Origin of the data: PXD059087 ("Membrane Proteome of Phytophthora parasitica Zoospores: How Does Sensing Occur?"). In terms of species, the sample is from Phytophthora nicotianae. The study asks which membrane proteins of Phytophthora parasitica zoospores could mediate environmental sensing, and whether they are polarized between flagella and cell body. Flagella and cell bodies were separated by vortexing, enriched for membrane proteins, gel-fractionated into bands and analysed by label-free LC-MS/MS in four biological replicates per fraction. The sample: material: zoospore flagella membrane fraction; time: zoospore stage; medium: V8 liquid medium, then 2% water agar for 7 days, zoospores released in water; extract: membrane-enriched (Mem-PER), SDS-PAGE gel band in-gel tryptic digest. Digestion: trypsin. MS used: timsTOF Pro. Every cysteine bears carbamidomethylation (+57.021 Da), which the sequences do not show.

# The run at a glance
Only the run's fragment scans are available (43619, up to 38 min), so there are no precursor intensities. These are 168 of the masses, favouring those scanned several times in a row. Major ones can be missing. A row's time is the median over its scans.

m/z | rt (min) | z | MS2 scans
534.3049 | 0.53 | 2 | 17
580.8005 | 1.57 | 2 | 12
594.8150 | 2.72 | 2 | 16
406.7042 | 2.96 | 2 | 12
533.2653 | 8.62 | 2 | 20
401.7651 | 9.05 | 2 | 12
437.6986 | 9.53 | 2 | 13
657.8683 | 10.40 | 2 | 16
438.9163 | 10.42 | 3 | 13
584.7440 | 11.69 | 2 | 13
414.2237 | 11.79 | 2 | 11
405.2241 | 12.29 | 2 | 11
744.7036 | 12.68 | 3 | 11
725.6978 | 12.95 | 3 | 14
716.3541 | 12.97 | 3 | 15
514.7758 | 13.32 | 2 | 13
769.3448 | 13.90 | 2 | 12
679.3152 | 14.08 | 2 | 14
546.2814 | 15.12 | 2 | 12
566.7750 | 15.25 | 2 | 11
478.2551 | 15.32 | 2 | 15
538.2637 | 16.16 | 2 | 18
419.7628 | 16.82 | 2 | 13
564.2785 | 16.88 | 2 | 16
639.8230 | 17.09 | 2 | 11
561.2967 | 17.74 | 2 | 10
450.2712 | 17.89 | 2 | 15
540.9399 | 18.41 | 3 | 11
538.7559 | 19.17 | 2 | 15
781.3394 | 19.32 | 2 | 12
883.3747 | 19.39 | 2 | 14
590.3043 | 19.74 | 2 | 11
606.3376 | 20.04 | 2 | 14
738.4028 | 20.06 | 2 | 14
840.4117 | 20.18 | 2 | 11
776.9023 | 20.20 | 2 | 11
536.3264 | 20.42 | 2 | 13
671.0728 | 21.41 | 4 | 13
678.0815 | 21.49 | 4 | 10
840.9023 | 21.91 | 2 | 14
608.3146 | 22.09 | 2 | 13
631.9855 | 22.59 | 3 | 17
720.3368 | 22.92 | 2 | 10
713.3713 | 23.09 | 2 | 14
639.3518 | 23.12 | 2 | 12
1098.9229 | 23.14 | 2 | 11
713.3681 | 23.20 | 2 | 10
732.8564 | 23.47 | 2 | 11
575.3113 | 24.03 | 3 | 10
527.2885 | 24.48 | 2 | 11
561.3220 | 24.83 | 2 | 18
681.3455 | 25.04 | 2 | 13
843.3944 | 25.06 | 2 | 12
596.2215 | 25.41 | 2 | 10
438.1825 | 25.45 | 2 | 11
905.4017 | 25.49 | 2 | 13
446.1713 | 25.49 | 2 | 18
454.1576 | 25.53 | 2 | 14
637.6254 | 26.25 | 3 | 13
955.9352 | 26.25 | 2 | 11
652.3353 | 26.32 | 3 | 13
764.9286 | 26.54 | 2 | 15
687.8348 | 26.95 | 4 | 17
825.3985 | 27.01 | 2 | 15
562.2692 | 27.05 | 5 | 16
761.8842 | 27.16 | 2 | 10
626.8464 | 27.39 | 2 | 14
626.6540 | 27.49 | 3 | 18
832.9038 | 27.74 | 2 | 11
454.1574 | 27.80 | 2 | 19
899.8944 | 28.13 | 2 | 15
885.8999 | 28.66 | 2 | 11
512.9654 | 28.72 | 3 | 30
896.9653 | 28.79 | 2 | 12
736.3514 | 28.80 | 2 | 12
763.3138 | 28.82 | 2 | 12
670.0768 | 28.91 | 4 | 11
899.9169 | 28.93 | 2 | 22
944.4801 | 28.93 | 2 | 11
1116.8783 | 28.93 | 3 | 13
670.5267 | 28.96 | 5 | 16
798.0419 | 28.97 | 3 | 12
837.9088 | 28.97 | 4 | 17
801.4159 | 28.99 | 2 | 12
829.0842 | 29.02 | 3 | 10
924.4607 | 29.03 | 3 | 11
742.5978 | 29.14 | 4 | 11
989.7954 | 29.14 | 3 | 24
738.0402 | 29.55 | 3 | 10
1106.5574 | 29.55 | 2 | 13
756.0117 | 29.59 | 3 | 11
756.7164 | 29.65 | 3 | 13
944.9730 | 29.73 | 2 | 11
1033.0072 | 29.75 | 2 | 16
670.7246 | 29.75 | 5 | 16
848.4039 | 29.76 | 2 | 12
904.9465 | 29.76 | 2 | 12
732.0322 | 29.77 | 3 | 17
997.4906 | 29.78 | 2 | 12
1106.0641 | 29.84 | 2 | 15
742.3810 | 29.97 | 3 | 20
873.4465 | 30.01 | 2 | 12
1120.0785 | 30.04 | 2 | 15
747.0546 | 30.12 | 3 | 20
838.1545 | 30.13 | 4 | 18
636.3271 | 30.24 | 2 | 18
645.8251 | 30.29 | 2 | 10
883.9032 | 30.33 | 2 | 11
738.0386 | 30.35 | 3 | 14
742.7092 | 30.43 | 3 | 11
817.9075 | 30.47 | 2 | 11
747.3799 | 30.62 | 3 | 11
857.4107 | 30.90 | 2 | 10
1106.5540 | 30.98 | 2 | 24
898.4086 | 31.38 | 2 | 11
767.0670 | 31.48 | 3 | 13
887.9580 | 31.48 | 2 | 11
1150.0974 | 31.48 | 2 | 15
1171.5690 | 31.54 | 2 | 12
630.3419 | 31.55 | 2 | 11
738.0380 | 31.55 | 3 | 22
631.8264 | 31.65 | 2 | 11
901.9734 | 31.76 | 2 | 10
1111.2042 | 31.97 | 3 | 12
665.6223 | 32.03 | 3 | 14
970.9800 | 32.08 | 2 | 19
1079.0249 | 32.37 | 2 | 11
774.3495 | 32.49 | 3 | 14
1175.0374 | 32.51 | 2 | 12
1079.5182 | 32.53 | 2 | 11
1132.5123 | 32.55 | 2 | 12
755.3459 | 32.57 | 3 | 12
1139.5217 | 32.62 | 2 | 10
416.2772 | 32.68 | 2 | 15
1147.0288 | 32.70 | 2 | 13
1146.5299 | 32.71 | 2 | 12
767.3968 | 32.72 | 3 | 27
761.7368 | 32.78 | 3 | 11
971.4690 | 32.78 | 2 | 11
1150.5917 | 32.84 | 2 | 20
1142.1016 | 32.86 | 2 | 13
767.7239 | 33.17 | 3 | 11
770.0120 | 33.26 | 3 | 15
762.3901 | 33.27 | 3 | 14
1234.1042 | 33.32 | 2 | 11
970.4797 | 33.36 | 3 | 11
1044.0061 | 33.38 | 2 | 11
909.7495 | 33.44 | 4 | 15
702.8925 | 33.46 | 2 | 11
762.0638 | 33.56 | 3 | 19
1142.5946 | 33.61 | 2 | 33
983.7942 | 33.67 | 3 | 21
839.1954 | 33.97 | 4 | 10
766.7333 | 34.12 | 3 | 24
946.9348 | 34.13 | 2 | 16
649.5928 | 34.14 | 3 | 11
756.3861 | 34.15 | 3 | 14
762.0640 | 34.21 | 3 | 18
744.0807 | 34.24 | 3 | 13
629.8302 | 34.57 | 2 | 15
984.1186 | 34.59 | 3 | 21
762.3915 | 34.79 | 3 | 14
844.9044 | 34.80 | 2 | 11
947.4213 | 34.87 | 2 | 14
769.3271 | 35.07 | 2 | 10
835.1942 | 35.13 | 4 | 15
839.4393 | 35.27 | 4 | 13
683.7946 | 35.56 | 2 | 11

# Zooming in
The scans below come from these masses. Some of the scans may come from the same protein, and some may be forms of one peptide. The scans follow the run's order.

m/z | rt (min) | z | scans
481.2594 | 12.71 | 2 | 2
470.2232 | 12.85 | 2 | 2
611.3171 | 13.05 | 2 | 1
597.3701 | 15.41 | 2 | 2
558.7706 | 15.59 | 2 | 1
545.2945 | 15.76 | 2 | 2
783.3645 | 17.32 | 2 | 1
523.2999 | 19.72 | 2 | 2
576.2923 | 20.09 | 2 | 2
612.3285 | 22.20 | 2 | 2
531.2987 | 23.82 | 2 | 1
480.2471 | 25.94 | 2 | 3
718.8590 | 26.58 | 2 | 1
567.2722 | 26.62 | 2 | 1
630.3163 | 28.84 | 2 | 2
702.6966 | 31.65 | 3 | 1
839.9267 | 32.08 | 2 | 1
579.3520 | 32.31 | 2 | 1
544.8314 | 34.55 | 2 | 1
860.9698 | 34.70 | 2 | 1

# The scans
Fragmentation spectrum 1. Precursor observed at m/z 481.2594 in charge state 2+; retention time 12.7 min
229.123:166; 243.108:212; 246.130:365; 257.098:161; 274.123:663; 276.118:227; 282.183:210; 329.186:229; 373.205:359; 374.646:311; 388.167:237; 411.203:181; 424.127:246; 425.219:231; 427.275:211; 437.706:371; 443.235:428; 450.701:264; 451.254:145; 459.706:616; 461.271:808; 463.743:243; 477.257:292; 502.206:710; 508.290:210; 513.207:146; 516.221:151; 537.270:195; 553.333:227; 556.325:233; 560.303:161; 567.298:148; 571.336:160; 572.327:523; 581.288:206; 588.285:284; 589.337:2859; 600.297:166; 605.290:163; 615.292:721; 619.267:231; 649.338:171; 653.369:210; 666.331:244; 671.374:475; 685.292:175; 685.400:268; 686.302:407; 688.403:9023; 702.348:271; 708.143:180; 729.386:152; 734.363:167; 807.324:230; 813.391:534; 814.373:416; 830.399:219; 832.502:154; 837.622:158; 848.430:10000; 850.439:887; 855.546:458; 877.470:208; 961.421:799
Potential peptides:
1) ICVQNLSK 0.99
From: Homoserine dehydrogenase (AM587_10017334, W2MV88)
Fragment ions: 243.108: internal QN, 246.130: a2, 274.123: b2, 388.167: internal CVQ, 461.271: y4, 502.206: internal CVQN, 589.337: y5, 615.292: b5, 671.374: y6-17, 688.403: y6, 848.430: y7

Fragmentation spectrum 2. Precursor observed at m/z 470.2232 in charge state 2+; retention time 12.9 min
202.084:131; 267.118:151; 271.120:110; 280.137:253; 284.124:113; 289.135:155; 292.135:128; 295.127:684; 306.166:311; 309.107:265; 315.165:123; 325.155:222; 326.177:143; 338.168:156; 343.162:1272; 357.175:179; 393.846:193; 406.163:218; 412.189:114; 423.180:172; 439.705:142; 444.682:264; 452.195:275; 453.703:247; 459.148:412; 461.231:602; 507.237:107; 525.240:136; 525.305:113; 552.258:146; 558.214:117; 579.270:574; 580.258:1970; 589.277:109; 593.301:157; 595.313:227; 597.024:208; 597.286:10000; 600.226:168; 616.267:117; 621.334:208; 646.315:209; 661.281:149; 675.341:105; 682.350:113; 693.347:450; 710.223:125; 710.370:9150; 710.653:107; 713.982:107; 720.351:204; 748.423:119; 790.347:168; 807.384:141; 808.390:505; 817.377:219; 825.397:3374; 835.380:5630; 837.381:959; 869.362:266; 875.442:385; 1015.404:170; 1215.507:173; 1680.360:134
Potential peptides:
1) NDLQYMR 0.75
2) other 0.25
From: Dynein light chain roadblock (AM587_10006498, W2MJM3), if the peptide is right
Fragment ions: 202.084: a2, 289.135: y2-17, 315.165: a3, 325.155: b3-18, 343.162: b3, 357.175: internal DLQ, 452.195: y3-17, 579.270: y4-18, 580.258: y4-17, 597.286: y4, 616.267: b5-18, 693.347: y5-17, 710.370: y5, 807.384: y6-18, 825.397: y6

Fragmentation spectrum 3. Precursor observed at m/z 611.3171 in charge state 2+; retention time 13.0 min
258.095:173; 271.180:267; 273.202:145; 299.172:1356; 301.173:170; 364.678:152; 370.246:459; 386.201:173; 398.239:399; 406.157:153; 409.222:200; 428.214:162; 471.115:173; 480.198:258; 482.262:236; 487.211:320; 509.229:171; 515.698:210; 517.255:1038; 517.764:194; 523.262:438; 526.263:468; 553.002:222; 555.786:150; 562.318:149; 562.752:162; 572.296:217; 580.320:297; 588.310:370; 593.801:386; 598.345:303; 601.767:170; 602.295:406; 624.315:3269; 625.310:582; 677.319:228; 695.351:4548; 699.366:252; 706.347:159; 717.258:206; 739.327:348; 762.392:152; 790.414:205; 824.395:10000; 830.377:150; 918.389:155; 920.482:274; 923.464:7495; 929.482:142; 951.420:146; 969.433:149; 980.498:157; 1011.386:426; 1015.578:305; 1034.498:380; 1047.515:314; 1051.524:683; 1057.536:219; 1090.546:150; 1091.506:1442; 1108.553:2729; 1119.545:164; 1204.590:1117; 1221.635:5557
Potential peptides:
1) LGQVEATNYAR 0.99
From: Uncharacterized protein (L914_06265, W2H555)
Fragment ions: 271.180: a3, 299.172: b3, 370.246: a4, 398.239: b4, 409.222: y3, 428.214: internal QVEA, 517.255: y9-18(2+), 523.262: y4, 526.263: y9(2+), 580.320: b6-18, 624.315: y5, 695.351: y6, 699.366: b7, 824.395: y7, 923.464: y8, 1034.498: y9-17, 1047.515: b10, 1051.524: y9, 1090.546: y10-18, 1091.506: y10-17, 1108.553: y10, 1221.635: parent

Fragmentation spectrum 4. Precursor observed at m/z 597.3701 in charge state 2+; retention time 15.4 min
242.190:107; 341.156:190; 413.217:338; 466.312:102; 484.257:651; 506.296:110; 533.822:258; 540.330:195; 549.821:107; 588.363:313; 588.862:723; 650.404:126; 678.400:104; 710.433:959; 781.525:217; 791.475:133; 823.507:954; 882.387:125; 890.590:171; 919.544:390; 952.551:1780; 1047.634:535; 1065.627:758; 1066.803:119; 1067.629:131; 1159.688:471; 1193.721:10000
Potential peptides:
1) KLELLIAHEK 0.99
From: Dynein light chain roadblock (AM587_10006498, W2MJM3)
Fragment ions: 242.190: b2, 413.217: y3, 466.312: b4-18, 484.257: y4, 588.363: parent-18(2+), 588.862: parent-17(2+), 710.433: y6, 781.525: b7, 823.507: y7, 952.551: y8, 1047.634: b9, 1065.627: y9

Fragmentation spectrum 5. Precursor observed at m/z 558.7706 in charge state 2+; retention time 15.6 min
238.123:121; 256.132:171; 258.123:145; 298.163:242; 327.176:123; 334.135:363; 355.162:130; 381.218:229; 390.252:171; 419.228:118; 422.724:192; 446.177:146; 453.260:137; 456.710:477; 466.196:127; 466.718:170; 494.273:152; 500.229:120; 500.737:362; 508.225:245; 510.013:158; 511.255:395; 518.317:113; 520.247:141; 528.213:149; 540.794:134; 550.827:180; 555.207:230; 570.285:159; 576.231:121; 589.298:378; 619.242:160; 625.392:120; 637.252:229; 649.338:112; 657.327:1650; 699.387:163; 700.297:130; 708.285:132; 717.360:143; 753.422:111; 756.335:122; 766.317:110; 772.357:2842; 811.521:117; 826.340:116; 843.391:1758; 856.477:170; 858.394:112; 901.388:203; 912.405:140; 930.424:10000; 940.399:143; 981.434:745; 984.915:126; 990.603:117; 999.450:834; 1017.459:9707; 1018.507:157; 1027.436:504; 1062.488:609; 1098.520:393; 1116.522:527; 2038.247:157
Potential peptides:
1) VSSADFEYAK 0.99
From: Homoserine dehydrogenase (AM587_10017334, W2MV88)
Fragment ions: 256.132: b3-18, 381.218: y3, 456.710: y8-18(2+), 500.229: y9-18(2+), 657.327: y5, 772.357: y6, 843.391: y7, 912.405: y8-18, 930.424: y8, 999.450: y9-18, 1017.459: y9, 1116.522: parent

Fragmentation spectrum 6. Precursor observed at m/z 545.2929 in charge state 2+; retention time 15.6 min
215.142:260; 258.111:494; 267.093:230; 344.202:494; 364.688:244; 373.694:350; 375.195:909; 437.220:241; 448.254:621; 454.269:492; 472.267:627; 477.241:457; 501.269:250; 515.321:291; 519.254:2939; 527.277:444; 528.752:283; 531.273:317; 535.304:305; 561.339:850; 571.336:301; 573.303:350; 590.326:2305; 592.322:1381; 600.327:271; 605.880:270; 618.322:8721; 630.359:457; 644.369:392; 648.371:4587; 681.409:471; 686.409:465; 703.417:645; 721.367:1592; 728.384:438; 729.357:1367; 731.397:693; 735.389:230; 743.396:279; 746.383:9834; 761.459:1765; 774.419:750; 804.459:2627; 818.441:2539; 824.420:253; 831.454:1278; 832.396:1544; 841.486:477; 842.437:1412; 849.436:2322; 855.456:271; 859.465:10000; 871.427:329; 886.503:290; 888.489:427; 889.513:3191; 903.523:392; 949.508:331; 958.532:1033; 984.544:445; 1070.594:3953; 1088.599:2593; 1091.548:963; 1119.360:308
Potential peptides:
1) MVIQVSEQR 0.99
From: Uncharacterized protein (L914_06265, W2H555)
Fragment ions: 258.111: internal EQ, 344.202: b3, 364.688: y6-18(2+), 373.694: y6(2+), 519.254: y4, 618.322: y5, 729.357: y6-17, 746.383: y6, 842.437: y7-17, 859.465: y7, 958.532: y8
Apparently also in the isolation window: QGVTIINTSR/2 at m/z 544.81, with 477.241: y4, 590.326: y5, 703.417: y6, 804.459: y7, 903.523: y8

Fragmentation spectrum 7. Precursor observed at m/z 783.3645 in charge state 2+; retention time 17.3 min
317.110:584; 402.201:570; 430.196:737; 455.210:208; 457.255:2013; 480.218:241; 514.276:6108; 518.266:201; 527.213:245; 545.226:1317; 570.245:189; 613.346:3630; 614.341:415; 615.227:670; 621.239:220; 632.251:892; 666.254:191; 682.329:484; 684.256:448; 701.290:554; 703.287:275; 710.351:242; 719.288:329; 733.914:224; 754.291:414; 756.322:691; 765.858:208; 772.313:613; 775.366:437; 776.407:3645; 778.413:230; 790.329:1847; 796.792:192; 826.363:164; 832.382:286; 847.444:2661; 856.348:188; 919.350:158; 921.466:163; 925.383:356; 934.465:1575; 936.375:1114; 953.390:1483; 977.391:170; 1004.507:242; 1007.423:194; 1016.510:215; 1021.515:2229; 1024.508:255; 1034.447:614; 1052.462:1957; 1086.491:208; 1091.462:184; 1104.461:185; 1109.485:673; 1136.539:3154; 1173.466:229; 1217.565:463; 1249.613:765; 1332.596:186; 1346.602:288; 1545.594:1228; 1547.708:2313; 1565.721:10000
Potential peptides:
1) SDNLDSSAYVGPGAGR 0.99
From: Homoserine dehydrogenase (AM587_10017334, W2MV88)
Fragment ions: 317.110: b3, 402.201: a4, 430.196: b4, 457.255: y5, 514.276: y6, 527.213: b5-18, 545.226: b5, 613.346: y7, 615.227: b6-17, 632.251: b6, 682.329: y14(2+), 701.290: b7-18, 719.288: b7, 772.313: b8-18, 776.407: y8, 790.329: b8, 847.444: y9, 934.465: y10, 936.375: b9-17, 953.390: b9, 1021.515: y11, 1034.447: b10-18, 1052.462: b10, 1091.462: b11-18, 1109.485: b11, 1136.539: y12, 1249.613: y13, 1565.721: parent

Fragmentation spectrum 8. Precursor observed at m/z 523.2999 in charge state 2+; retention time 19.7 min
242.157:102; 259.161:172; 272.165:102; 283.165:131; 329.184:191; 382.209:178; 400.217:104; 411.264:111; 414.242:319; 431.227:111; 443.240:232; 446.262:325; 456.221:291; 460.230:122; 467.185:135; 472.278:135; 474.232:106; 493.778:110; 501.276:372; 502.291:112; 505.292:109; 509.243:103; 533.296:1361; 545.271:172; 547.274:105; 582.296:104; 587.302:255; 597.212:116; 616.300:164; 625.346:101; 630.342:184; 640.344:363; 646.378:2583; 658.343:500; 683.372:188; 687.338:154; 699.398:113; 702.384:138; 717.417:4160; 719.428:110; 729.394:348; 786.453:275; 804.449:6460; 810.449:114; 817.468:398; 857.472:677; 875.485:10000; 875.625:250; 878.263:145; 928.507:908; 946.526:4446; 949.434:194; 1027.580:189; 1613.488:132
Potential peptides:
1) VAASALSDIAK 0.99
From: Sperm-associated antigen 6 (L914_09722, W2L316)
Fragment ions: 329.184: b4, 382.209: b5-18, 400.217: b5, 446.262: y4, 533.296: y5, 646.378: y6, 699.398: y7-18, 717.417: y7, 804.449: y8, 810.449: b9-18, 857.472: y9-18, 875.485: y9, 928.507: y10-18, 946.526: y10

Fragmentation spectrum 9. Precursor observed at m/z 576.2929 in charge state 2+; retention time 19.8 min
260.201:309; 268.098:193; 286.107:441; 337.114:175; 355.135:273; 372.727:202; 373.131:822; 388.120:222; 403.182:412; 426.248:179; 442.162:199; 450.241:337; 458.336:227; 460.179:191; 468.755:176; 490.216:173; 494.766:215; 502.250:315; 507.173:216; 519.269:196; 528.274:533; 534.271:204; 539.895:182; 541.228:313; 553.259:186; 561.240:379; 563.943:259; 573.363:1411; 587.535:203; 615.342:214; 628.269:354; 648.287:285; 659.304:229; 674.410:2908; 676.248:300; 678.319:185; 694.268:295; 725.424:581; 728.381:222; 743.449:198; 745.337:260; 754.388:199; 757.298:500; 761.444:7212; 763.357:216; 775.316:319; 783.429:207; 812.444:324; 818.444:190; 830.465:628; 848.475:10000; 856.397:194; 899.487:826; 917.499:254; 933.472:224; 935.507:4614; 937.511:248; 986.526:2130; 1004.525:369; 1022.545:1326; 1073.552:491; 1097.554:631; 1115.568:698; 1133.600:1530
Potential peptides:
1) (ac)-SSSSSTDVVLK 0.99
From: Cytochrome c oxidase assembly protein COX20, mitochondrial (L917_11969, W2KXE6)
Fragment ions: 260.201: y2, 286.107: b3-18, 403.182: internal STDV, 458.336: y4, 573.363: y5, 674.410: y6, 676.248: b7-18, 761.444: y7, 775.316: b8-18, 830.465: y8-18, 848.475: y8, 917.499: y9-18, 935.507: y9, 1004.525: y10-18, 1022.545: y10

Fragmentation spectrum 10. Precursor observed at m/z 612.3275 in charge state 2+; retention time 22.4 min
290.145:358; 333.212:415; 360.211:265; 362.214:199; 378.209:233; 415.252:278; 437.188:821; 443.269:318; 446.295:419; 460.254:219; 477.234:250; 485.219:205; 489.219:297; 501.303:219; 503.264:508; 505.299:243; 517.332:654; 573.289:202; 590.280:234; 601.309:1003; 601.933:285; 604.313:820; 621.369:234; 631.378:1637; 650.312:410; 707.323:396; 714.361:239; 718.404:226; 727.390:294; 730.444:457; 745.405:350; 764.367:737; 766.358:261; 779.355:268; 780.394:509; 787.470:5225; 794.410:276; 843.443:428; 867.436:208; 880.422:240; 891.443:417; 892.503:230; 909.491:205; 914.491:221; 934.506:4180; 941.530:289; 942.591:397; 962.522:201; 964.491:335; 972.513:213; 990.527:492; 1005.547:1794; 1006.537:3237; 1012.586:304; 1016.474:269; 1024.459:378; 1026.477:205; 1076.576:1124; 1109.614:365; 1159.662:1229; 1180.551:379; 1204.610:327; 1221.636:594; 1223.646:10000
Potential peptides:
1) FAAM(ox)GVNALVSK 0.99
From: Homoserine dehydrogenase (AM587_10017334, W2MV88)
Fragment ions: 290.145: b3, 333.212: y3, 437.188: b4, 446.295: y4, 503.264: y10(2+), 517.332: y5, 631.378: y6, 707.323: b7, 714.361: b8-64, 730.444: y7, 787.470: y8, 891.443: b9, 934.506: y9, 972.513: b10-18, 990.527: b10, 1005.547: y10, 1012.586: y11-64, 1076.576: y11, 1223.646: parent

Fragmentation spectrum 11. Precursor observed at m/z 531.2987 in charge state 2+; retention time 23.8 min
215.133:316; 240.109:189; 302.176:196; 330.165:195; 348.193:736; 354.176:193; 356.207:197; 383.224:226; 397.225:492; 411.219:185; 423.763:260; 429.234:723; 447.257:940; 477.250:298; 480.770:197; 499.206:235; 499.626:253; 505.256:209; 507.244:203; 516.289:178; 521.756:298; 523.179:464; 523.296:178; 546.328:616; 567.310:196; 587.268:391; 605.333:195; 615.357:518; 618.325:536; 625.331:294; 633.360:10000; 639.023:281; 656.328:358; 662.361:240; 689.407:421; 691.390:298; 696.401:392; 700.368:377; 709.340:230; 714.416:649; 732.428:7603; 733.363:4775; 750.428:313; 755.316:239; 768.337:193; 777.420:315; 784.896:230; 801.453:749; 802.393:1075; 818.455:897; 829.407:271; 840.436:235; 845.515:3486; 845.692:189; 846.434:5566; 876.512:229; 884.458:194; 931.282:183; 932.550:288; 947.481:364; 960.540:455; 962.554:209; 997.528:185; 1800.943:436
Potential peptides:
1) TDIVSVVSGGK 0.99
From: Transmembrane protein (AM587_10009945, W2HJY0)
Fragment ions: 302.176: a3, 330.165: b3, 348.193: y4, 411.219: b4-18, 429.234: b4, 447.257: y5, 480.770: y10(2+), 546.328: y6, 615.357: y7-18, 633.360: y7, 696.401: b7-18, 714.416: b7, 732.428: y8, 840.436: b9-18, 845.515: y9, 960.540: y10

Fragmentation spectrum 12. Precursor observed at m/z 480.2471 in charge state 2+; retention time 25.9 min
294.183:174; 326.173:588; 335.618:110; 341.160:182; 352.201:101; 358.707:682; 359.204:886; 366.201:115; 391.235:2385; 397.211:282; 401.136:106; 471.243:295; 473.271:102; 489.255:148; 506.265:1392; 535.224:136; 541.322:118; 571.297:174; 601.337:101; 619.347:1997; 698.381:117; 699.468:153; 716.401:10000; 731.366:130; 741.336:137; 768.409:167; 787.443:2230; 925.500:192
Potential peptides:
1) GDAPLDPFK 0.99
From: Homoserine dehydrogenase (AM587_10017334, W2MV88)
Fragment ions: 294.183: y2, 326.173: internal PLD, 358.707: y6(2+), 391.235: y3, 397.211: internal DAPL, 471.243: parent-18(2+), 506.265: y4, 601.337: y5-18, 619.347: y5, 698.381: y6-18, 716.401: y6, 787.443: y7

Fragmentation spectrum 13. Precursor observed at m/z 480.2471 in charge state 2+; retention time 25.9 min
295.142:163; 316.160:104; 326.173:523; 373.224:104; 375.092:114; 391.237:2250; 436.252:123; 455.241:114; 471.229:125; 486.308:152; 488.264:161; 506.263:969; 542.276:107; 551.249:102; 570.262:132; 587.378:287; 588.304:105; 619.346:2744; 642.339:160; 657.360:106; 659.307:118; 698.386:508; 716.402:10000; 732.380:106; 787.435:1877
The same precursor as scan 12 and at about the same time. Shared peaks include scan 12's y3, y4, y5, y6 and y7.
Potential peptides:
1) GDAPLDPFK 0.99
From: Homoserine dehydrogenase (AM587_10017334, W2MV88)
Fragment ions: 326.173: internal PLD, 373.224: y3-18, 391.237: y3, 506.263: y4, 551.249: b6-18, 619.346: y5, 698.386: y6-18, 716.402: y6, 787.435: y7

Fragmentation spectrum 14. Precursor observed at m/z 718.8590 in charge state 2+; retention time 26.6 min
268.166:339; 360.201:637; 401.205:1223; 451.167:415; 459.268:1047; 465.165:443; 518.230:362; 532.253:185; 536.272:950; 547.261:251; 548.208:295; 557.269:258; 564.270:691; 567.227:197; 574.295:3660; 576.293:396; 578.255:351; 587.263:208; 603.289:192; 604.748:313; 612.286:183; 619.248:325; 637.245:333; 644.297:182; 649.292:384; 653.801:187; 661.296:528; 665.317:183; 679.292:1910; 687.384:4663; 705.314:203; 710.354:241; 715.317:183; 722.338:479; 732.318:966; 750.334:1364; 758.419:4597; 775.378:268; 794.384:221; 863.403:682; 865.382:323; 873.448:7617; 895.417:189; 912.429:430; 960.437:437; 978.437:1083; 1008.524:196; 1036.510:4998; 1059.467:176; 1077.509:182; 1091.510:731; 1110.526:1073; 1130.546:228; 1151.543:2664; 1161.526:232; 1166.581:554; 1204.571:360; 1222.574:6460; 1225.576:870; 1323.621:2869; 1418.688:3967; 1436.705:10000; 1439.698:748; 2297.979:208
Potential peptides:
1) LTADYDALDVANR 0.99
From: 60S ribosomal protein L23a (AM587_10008748, W2MDA9)
Fragment ions: 268.166: b3-18, 360.201: y3, 401.205: b4, 459.268: y4, 465.165: internal ADYD, 536.272: a5, 557.269: y5-17, 564.270: b5, 574.295: y5, 653.801: y12-17(2+), 679.292: b6, 687.384: y6, 710.354: parent-17(2+), 722.338: a7, 732.318: b7-18, 750.334: b7, 758.419: y7, 873.448: y8, 960.437: b9-18, 978.437: b9, 1036.510: y9, 1077.509: b10, 1130.546: b11-18, 1151.543: y10, 1204.571: y11-18, 1222.574: y11, 1323.621: y12, 1436.705: parent

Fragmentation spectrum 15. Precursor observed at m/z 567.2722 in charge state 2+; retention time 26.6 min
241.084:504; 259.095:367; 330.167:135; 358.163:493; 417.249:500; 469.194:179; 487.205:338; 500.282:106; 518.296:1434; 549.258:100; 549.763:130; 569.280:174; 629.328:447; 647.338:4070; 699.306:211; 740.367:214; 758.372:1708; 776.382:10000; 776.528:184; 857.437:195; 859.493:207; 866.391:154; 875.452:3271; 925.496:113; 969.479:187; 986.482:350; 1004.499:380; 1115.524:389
Potential peptides:
1) (ac)-SEVEETLER 0.99
From: Dynein light chain roadblock (AM587_10006498, W2MJM3)
Fragment ions: 241.084: b2-18, 259.095: b2, 330.167: a3, 358.163: b3, 417.249: y3, 469.194: b4-18, 487.205: b4, 500.282: y4-18, 518.296: y4, 629.328: y5-18, 647.338: y5, 758.372: y6-18, 776.382: y6, 857.437: y7-18, 875.452: y7, 986.482: y8-18, 1004.499: y8

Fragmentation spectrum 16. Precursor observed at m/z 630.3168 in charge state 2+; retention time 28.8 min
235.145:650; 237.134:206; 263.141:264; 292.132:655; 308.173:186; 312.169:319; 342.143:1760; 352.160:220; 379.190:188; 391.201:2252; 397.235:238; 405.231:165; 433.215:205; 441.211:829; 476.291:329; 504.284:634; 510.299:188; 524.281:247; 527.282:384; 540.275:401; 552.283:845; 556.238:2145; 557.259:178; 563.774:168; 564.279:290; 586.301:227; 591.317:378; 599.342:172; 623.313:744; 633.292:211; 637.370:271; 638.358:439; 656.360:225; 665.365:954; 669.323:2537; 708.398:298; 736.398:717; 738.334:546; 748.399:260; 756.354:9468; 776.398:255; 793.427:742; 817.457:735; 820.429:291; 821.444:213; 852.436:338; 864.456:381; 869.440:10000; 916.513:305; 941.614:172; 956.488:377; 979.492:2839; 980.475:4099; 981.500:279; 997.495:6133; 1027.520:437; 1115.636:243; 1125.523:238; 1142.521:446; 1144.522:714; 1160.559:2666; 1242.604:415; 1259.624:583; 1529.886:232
Potential peptides:
1) VYQLSLDVHAD 0.99
From: Transmembrane protein (AM587_10009945, W2HJY0)
Fragment ions: 235.145: a2, 237.134: internal VH, 263.141: b2, 292.132: internal YQ, 308.173: internal VHA, 342.143: y3, 352.160: internal DVH, 391.201: b3, 441.211: y4, 476.291: a4, 504.284: b4, 556.238: y5, 591.317: b5, 669.323: y6, 756.354: y7, 869.440: y8, 979.492: y9-18, 980.475: y9-17, 997.495: y9, 1160.559: y10, 1259.624: parent

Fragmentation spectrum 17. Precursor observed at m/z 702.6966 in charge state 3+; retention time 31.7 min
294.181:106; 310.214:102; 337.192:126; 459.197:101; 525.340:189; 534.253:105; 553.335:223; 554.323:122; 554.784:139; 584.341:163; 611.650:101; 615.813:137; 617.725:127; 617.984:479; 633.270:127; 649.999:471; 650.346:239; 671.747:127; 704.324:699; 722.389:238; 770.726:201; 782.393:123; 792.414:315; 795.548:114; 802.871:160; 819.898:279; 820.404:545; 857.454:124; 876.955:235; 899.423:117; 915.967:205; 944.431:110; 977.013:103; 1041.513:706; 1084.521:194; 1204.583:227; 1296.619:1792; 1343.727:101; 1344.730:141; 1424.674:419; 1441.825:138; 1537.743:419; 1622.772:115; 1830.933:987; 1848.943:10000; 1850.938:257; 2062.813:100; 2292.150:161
Potential peptides:
1) ASVPLTLQPDYEAHFYVR 0.90
From: Homoserine dehydrogenase (AM587_10017334, W2MV88)
Fragment ions: 310.214: internal VPL, 534.253: y8-17(2+), 553.335: internal PLTLQ, 649.999: y16(3+), 704.324: y11-17(2+), 792.414: y6, 819.898: y13(2+), 820.404: y13(2+) M+1, 915.967: y15-18(2+), 1084.521: y8, 1537.743: y12, 1830.933: y15-18, 1848.943: y15

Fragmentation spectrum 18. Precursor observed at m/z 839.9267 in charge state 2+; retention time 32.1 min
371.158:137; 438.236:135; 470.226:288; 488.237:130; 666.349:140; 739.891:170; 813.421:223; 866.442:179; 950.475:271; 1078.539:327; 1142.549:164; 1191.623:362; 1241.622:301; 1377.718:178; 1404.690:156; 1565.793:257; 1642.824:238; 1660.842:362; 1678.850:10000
Potential peptides:
1) (ac)-ASTSVLQHFEVYQK 0.99
From: Sperm-associated antigen 6 (L914_09722, W2L316)
Fragment ions: 371.158: b4-18, 438.236: y3, 470.226: b5-18, 488.237: b5, 666.349: y5, 739.891: y12(2+), 813.421: y6, 866.442: b8, 950.475: y7, 1078.539: y8, 1142.549: b10, 1191.623: y9, 1241.622: b11, 1377.718: y11, 1404.690: b12, 1565.793: y13, 1678.850: parent

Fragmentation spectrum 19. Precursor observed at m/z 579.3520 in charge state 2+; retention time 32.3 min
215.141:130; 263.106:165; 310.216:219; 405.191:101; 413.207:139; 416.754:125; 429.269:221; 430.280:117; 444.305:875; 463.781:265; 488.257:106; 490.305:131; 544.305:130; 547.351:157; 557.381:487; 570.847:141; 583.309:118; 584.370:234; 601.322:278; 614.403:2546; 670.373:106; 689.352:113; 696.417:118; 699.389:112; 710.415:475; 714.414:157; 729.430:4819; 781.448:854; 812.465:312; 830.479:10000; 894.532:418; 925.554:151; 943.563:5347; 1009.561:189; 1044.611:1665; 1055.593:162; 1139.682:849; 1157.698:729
Potential peptides:
1) LTITDGLGVIR 0.99
From: Homoserine dehydrogenase (AM587_10017334, W2MV88)
Fragment ions: 215.141: b2, 310.216: b3-18, 429.269: b4, 544.305: b5, 557.381: y5, 583.309: b6-18, 601.322: b6, 614.403: y6, 714.414: b7, 729.430: y7, 812.465: y8-18, 830.479: y8, 925.554: y9-18, 943.563: y9, 1044.611: y10, 1157.698: parent
Apparently also in the isolation window: FDLAYTSVLK/2 at m/z 578.82, with 263.106: b2, 547.351: y5, 710.415: y6, 781.448: y7, 894.532: y8, 1009.561: y9

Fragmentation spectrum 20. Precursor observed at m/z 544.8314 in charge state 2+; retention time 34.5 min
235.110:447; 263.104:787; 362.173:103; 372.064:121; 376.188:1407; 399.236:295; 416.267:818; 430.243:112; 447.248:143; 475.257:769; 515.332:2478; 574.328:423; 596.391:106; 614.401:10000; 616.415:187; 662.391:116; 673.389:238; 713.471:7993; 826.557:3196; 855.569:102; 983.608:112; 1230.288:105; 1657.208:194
Potential peptides:
1) DFLVVVIQR 0.99
From: Dynein light chain roadblock (AM587_10006498, W2MJM3)
Fragment ions: 235.110: a2, 263.104: b2, 376.188: b3, 399.236: y3-17, 416.267: y3, 475.257: b4, 515.332: y4, 574.328: b5, 614.401: y5, 673.389: b6, 713.471: y6, 826.557: y7

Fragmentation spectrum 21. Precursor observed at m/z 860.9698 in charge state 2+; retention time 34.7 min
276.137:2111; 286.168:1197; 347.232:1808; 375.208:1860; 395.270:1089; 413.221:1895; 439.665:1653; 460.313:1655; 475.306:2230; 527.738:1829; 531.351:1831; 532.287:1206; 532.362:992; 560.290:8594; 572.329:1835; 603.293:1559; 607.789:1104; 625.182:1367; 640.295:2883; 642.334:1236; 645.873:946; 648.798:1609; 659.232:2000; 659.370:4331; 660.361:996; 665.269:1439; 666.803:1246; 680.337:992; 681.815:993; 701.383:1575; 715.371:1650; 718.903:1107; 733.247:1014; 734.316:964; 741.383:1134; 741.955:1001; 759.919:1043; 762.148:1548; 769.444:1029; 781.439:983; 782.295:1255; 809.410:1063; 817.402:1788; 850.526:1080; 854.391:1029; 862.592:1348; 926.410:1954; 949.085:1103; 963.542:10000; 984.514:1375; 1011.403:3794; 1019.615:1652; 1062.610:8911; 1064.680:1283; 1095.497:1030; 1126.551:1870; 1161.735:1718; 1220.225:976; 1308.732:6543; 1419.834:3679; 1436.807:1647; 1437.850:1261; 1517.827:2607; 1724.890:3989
Potential peptides:
1) ANVQFVVTTETALLSK 0.85
2) other 0.15
From: Homoserine dehydrogenase (AM587_10017334, W2MV88)
Fragment ions: 276.137: internal QF, 347.232: y3, 413.221: b4, 460.313: y4, 531.351: y5, 532.287: a5, 560.290: b5, 572.329: y11-18(2+), 642.334: b6-17, 645.873: y12-18(2+), 718.903: y13(2+), 741.383: b7-17, 759.919: y14-17(2+), 963.542: y9, 1062.610: y10, 1308.732: y12, 1436.807: y13, 1517.827: y14-18

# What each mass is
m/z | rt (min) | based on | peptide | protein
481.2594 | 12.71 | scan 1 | ICVQNLSK | Homoserine dehydrogenase (W2MV88)
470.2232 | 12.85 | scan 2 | NDLQYMR (uncertain) | Dynein light chain roadblock (W2MJM3), if the peptide is right
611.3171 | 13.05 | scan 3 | LGQVEATNYAR | Uncharacterized protein (W2H555)
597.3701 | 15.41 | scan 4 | KLELLIAHEK | Dynein light chain roadblock (W2MJM3)
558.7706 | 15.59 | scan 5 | VSSADFEYAK | Homoserine dehydrogenase (W2MV88)
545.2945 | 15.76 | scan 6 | MVIQVSEQR | Uncharacterized protein (W2H555)
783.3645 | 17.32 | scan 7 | SDNLDSSAYVGPGAGR | Homoserine dehydrogenase (W2MV88)
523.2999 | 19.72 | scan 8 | VAASALSDIAK | Sperm-associated antigen 6 (W2L316)
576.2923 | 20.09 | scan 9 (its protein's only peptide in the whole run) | (ac)-SSSSSTDVVLK | Cytochrome c oxidase assembly protein COX20, mitochondrial (W2KXE6) (rests on one peptide)
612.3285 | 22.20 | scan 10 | FAAM(ox)GVNALVSK | Homoserine dehydrogenase (W2MV88)
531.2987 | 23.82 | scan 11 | TDIVSVVSGGK | Transmembrane protein (W2HJY0)
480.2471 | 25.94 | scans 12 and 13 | GDAPLDPFK | Homoserine dehydrogenase (W2MV88)
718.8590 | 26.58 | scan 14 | LTADYDALDVANR | 60S ribosomal protein L23a (W2MDA9)
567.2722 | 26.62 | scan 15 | (ac)-SEVEETLER | Dynein light chain roadblock (W2MJM3)
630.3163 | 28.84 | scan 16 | VYQLSLDVHAD | Transmembrane protein (W2HJY0)
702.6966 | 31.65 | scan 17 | ASVPLTLQPDYEAHFYVR | Homoserine dehydrogenase (W2MV88)
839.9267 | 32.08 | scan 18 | (ac)-ASTSVLQHFEVYQK | Sperm-associated antigen 6 (W2L316)
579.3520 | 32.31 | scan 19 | LTITDGLGVIR | Homoserine dehydrogenase (W2MV88)
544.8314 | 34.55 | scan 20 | DFLVVVIQR | Dynein light chain roadblock (W2MJM3)
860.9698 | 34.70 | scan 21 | ANVQFVVTTETALLSK | Homoserine dehydrogenase (W2MV88)

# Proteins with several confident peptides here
- Scans 1, 5, 7, 10, 12, 13, 17, 19 and 21: 8 peptides of Homoserine dehydrogenase (AM587_10017334, W2MV88). These scans cover residues 32-51, 237-246, 303-318, 335-372 and 397-412 of its 436 residues.
- Scans 3 and 6: 2 peptides of Uncharacterized protein (L914_06265, W2H555). These scans cover residues 69-79 and 123-131 of its 143 residues.
- Scans 4, 15 and 20: 3 peptides of Dynein light chain roadblock (AM587_10006498, W2MJM3). These scans cover residues 2-10 and 77-95 of its 101 residues. Scan 2 may belong here too.
- Scans 8 and 18: 2 peptides of Sperm-associated antigen 6 (L914_09722, W2L316). These scans cover residues 2-15 and 186-196 of its 509 residues.
- Scans 11 and 16: 2 peptides of Transmembrane protein (AM587_10009945, W2HJY0). These scans cover residues 22-32 and 149-159 of its 159 residues.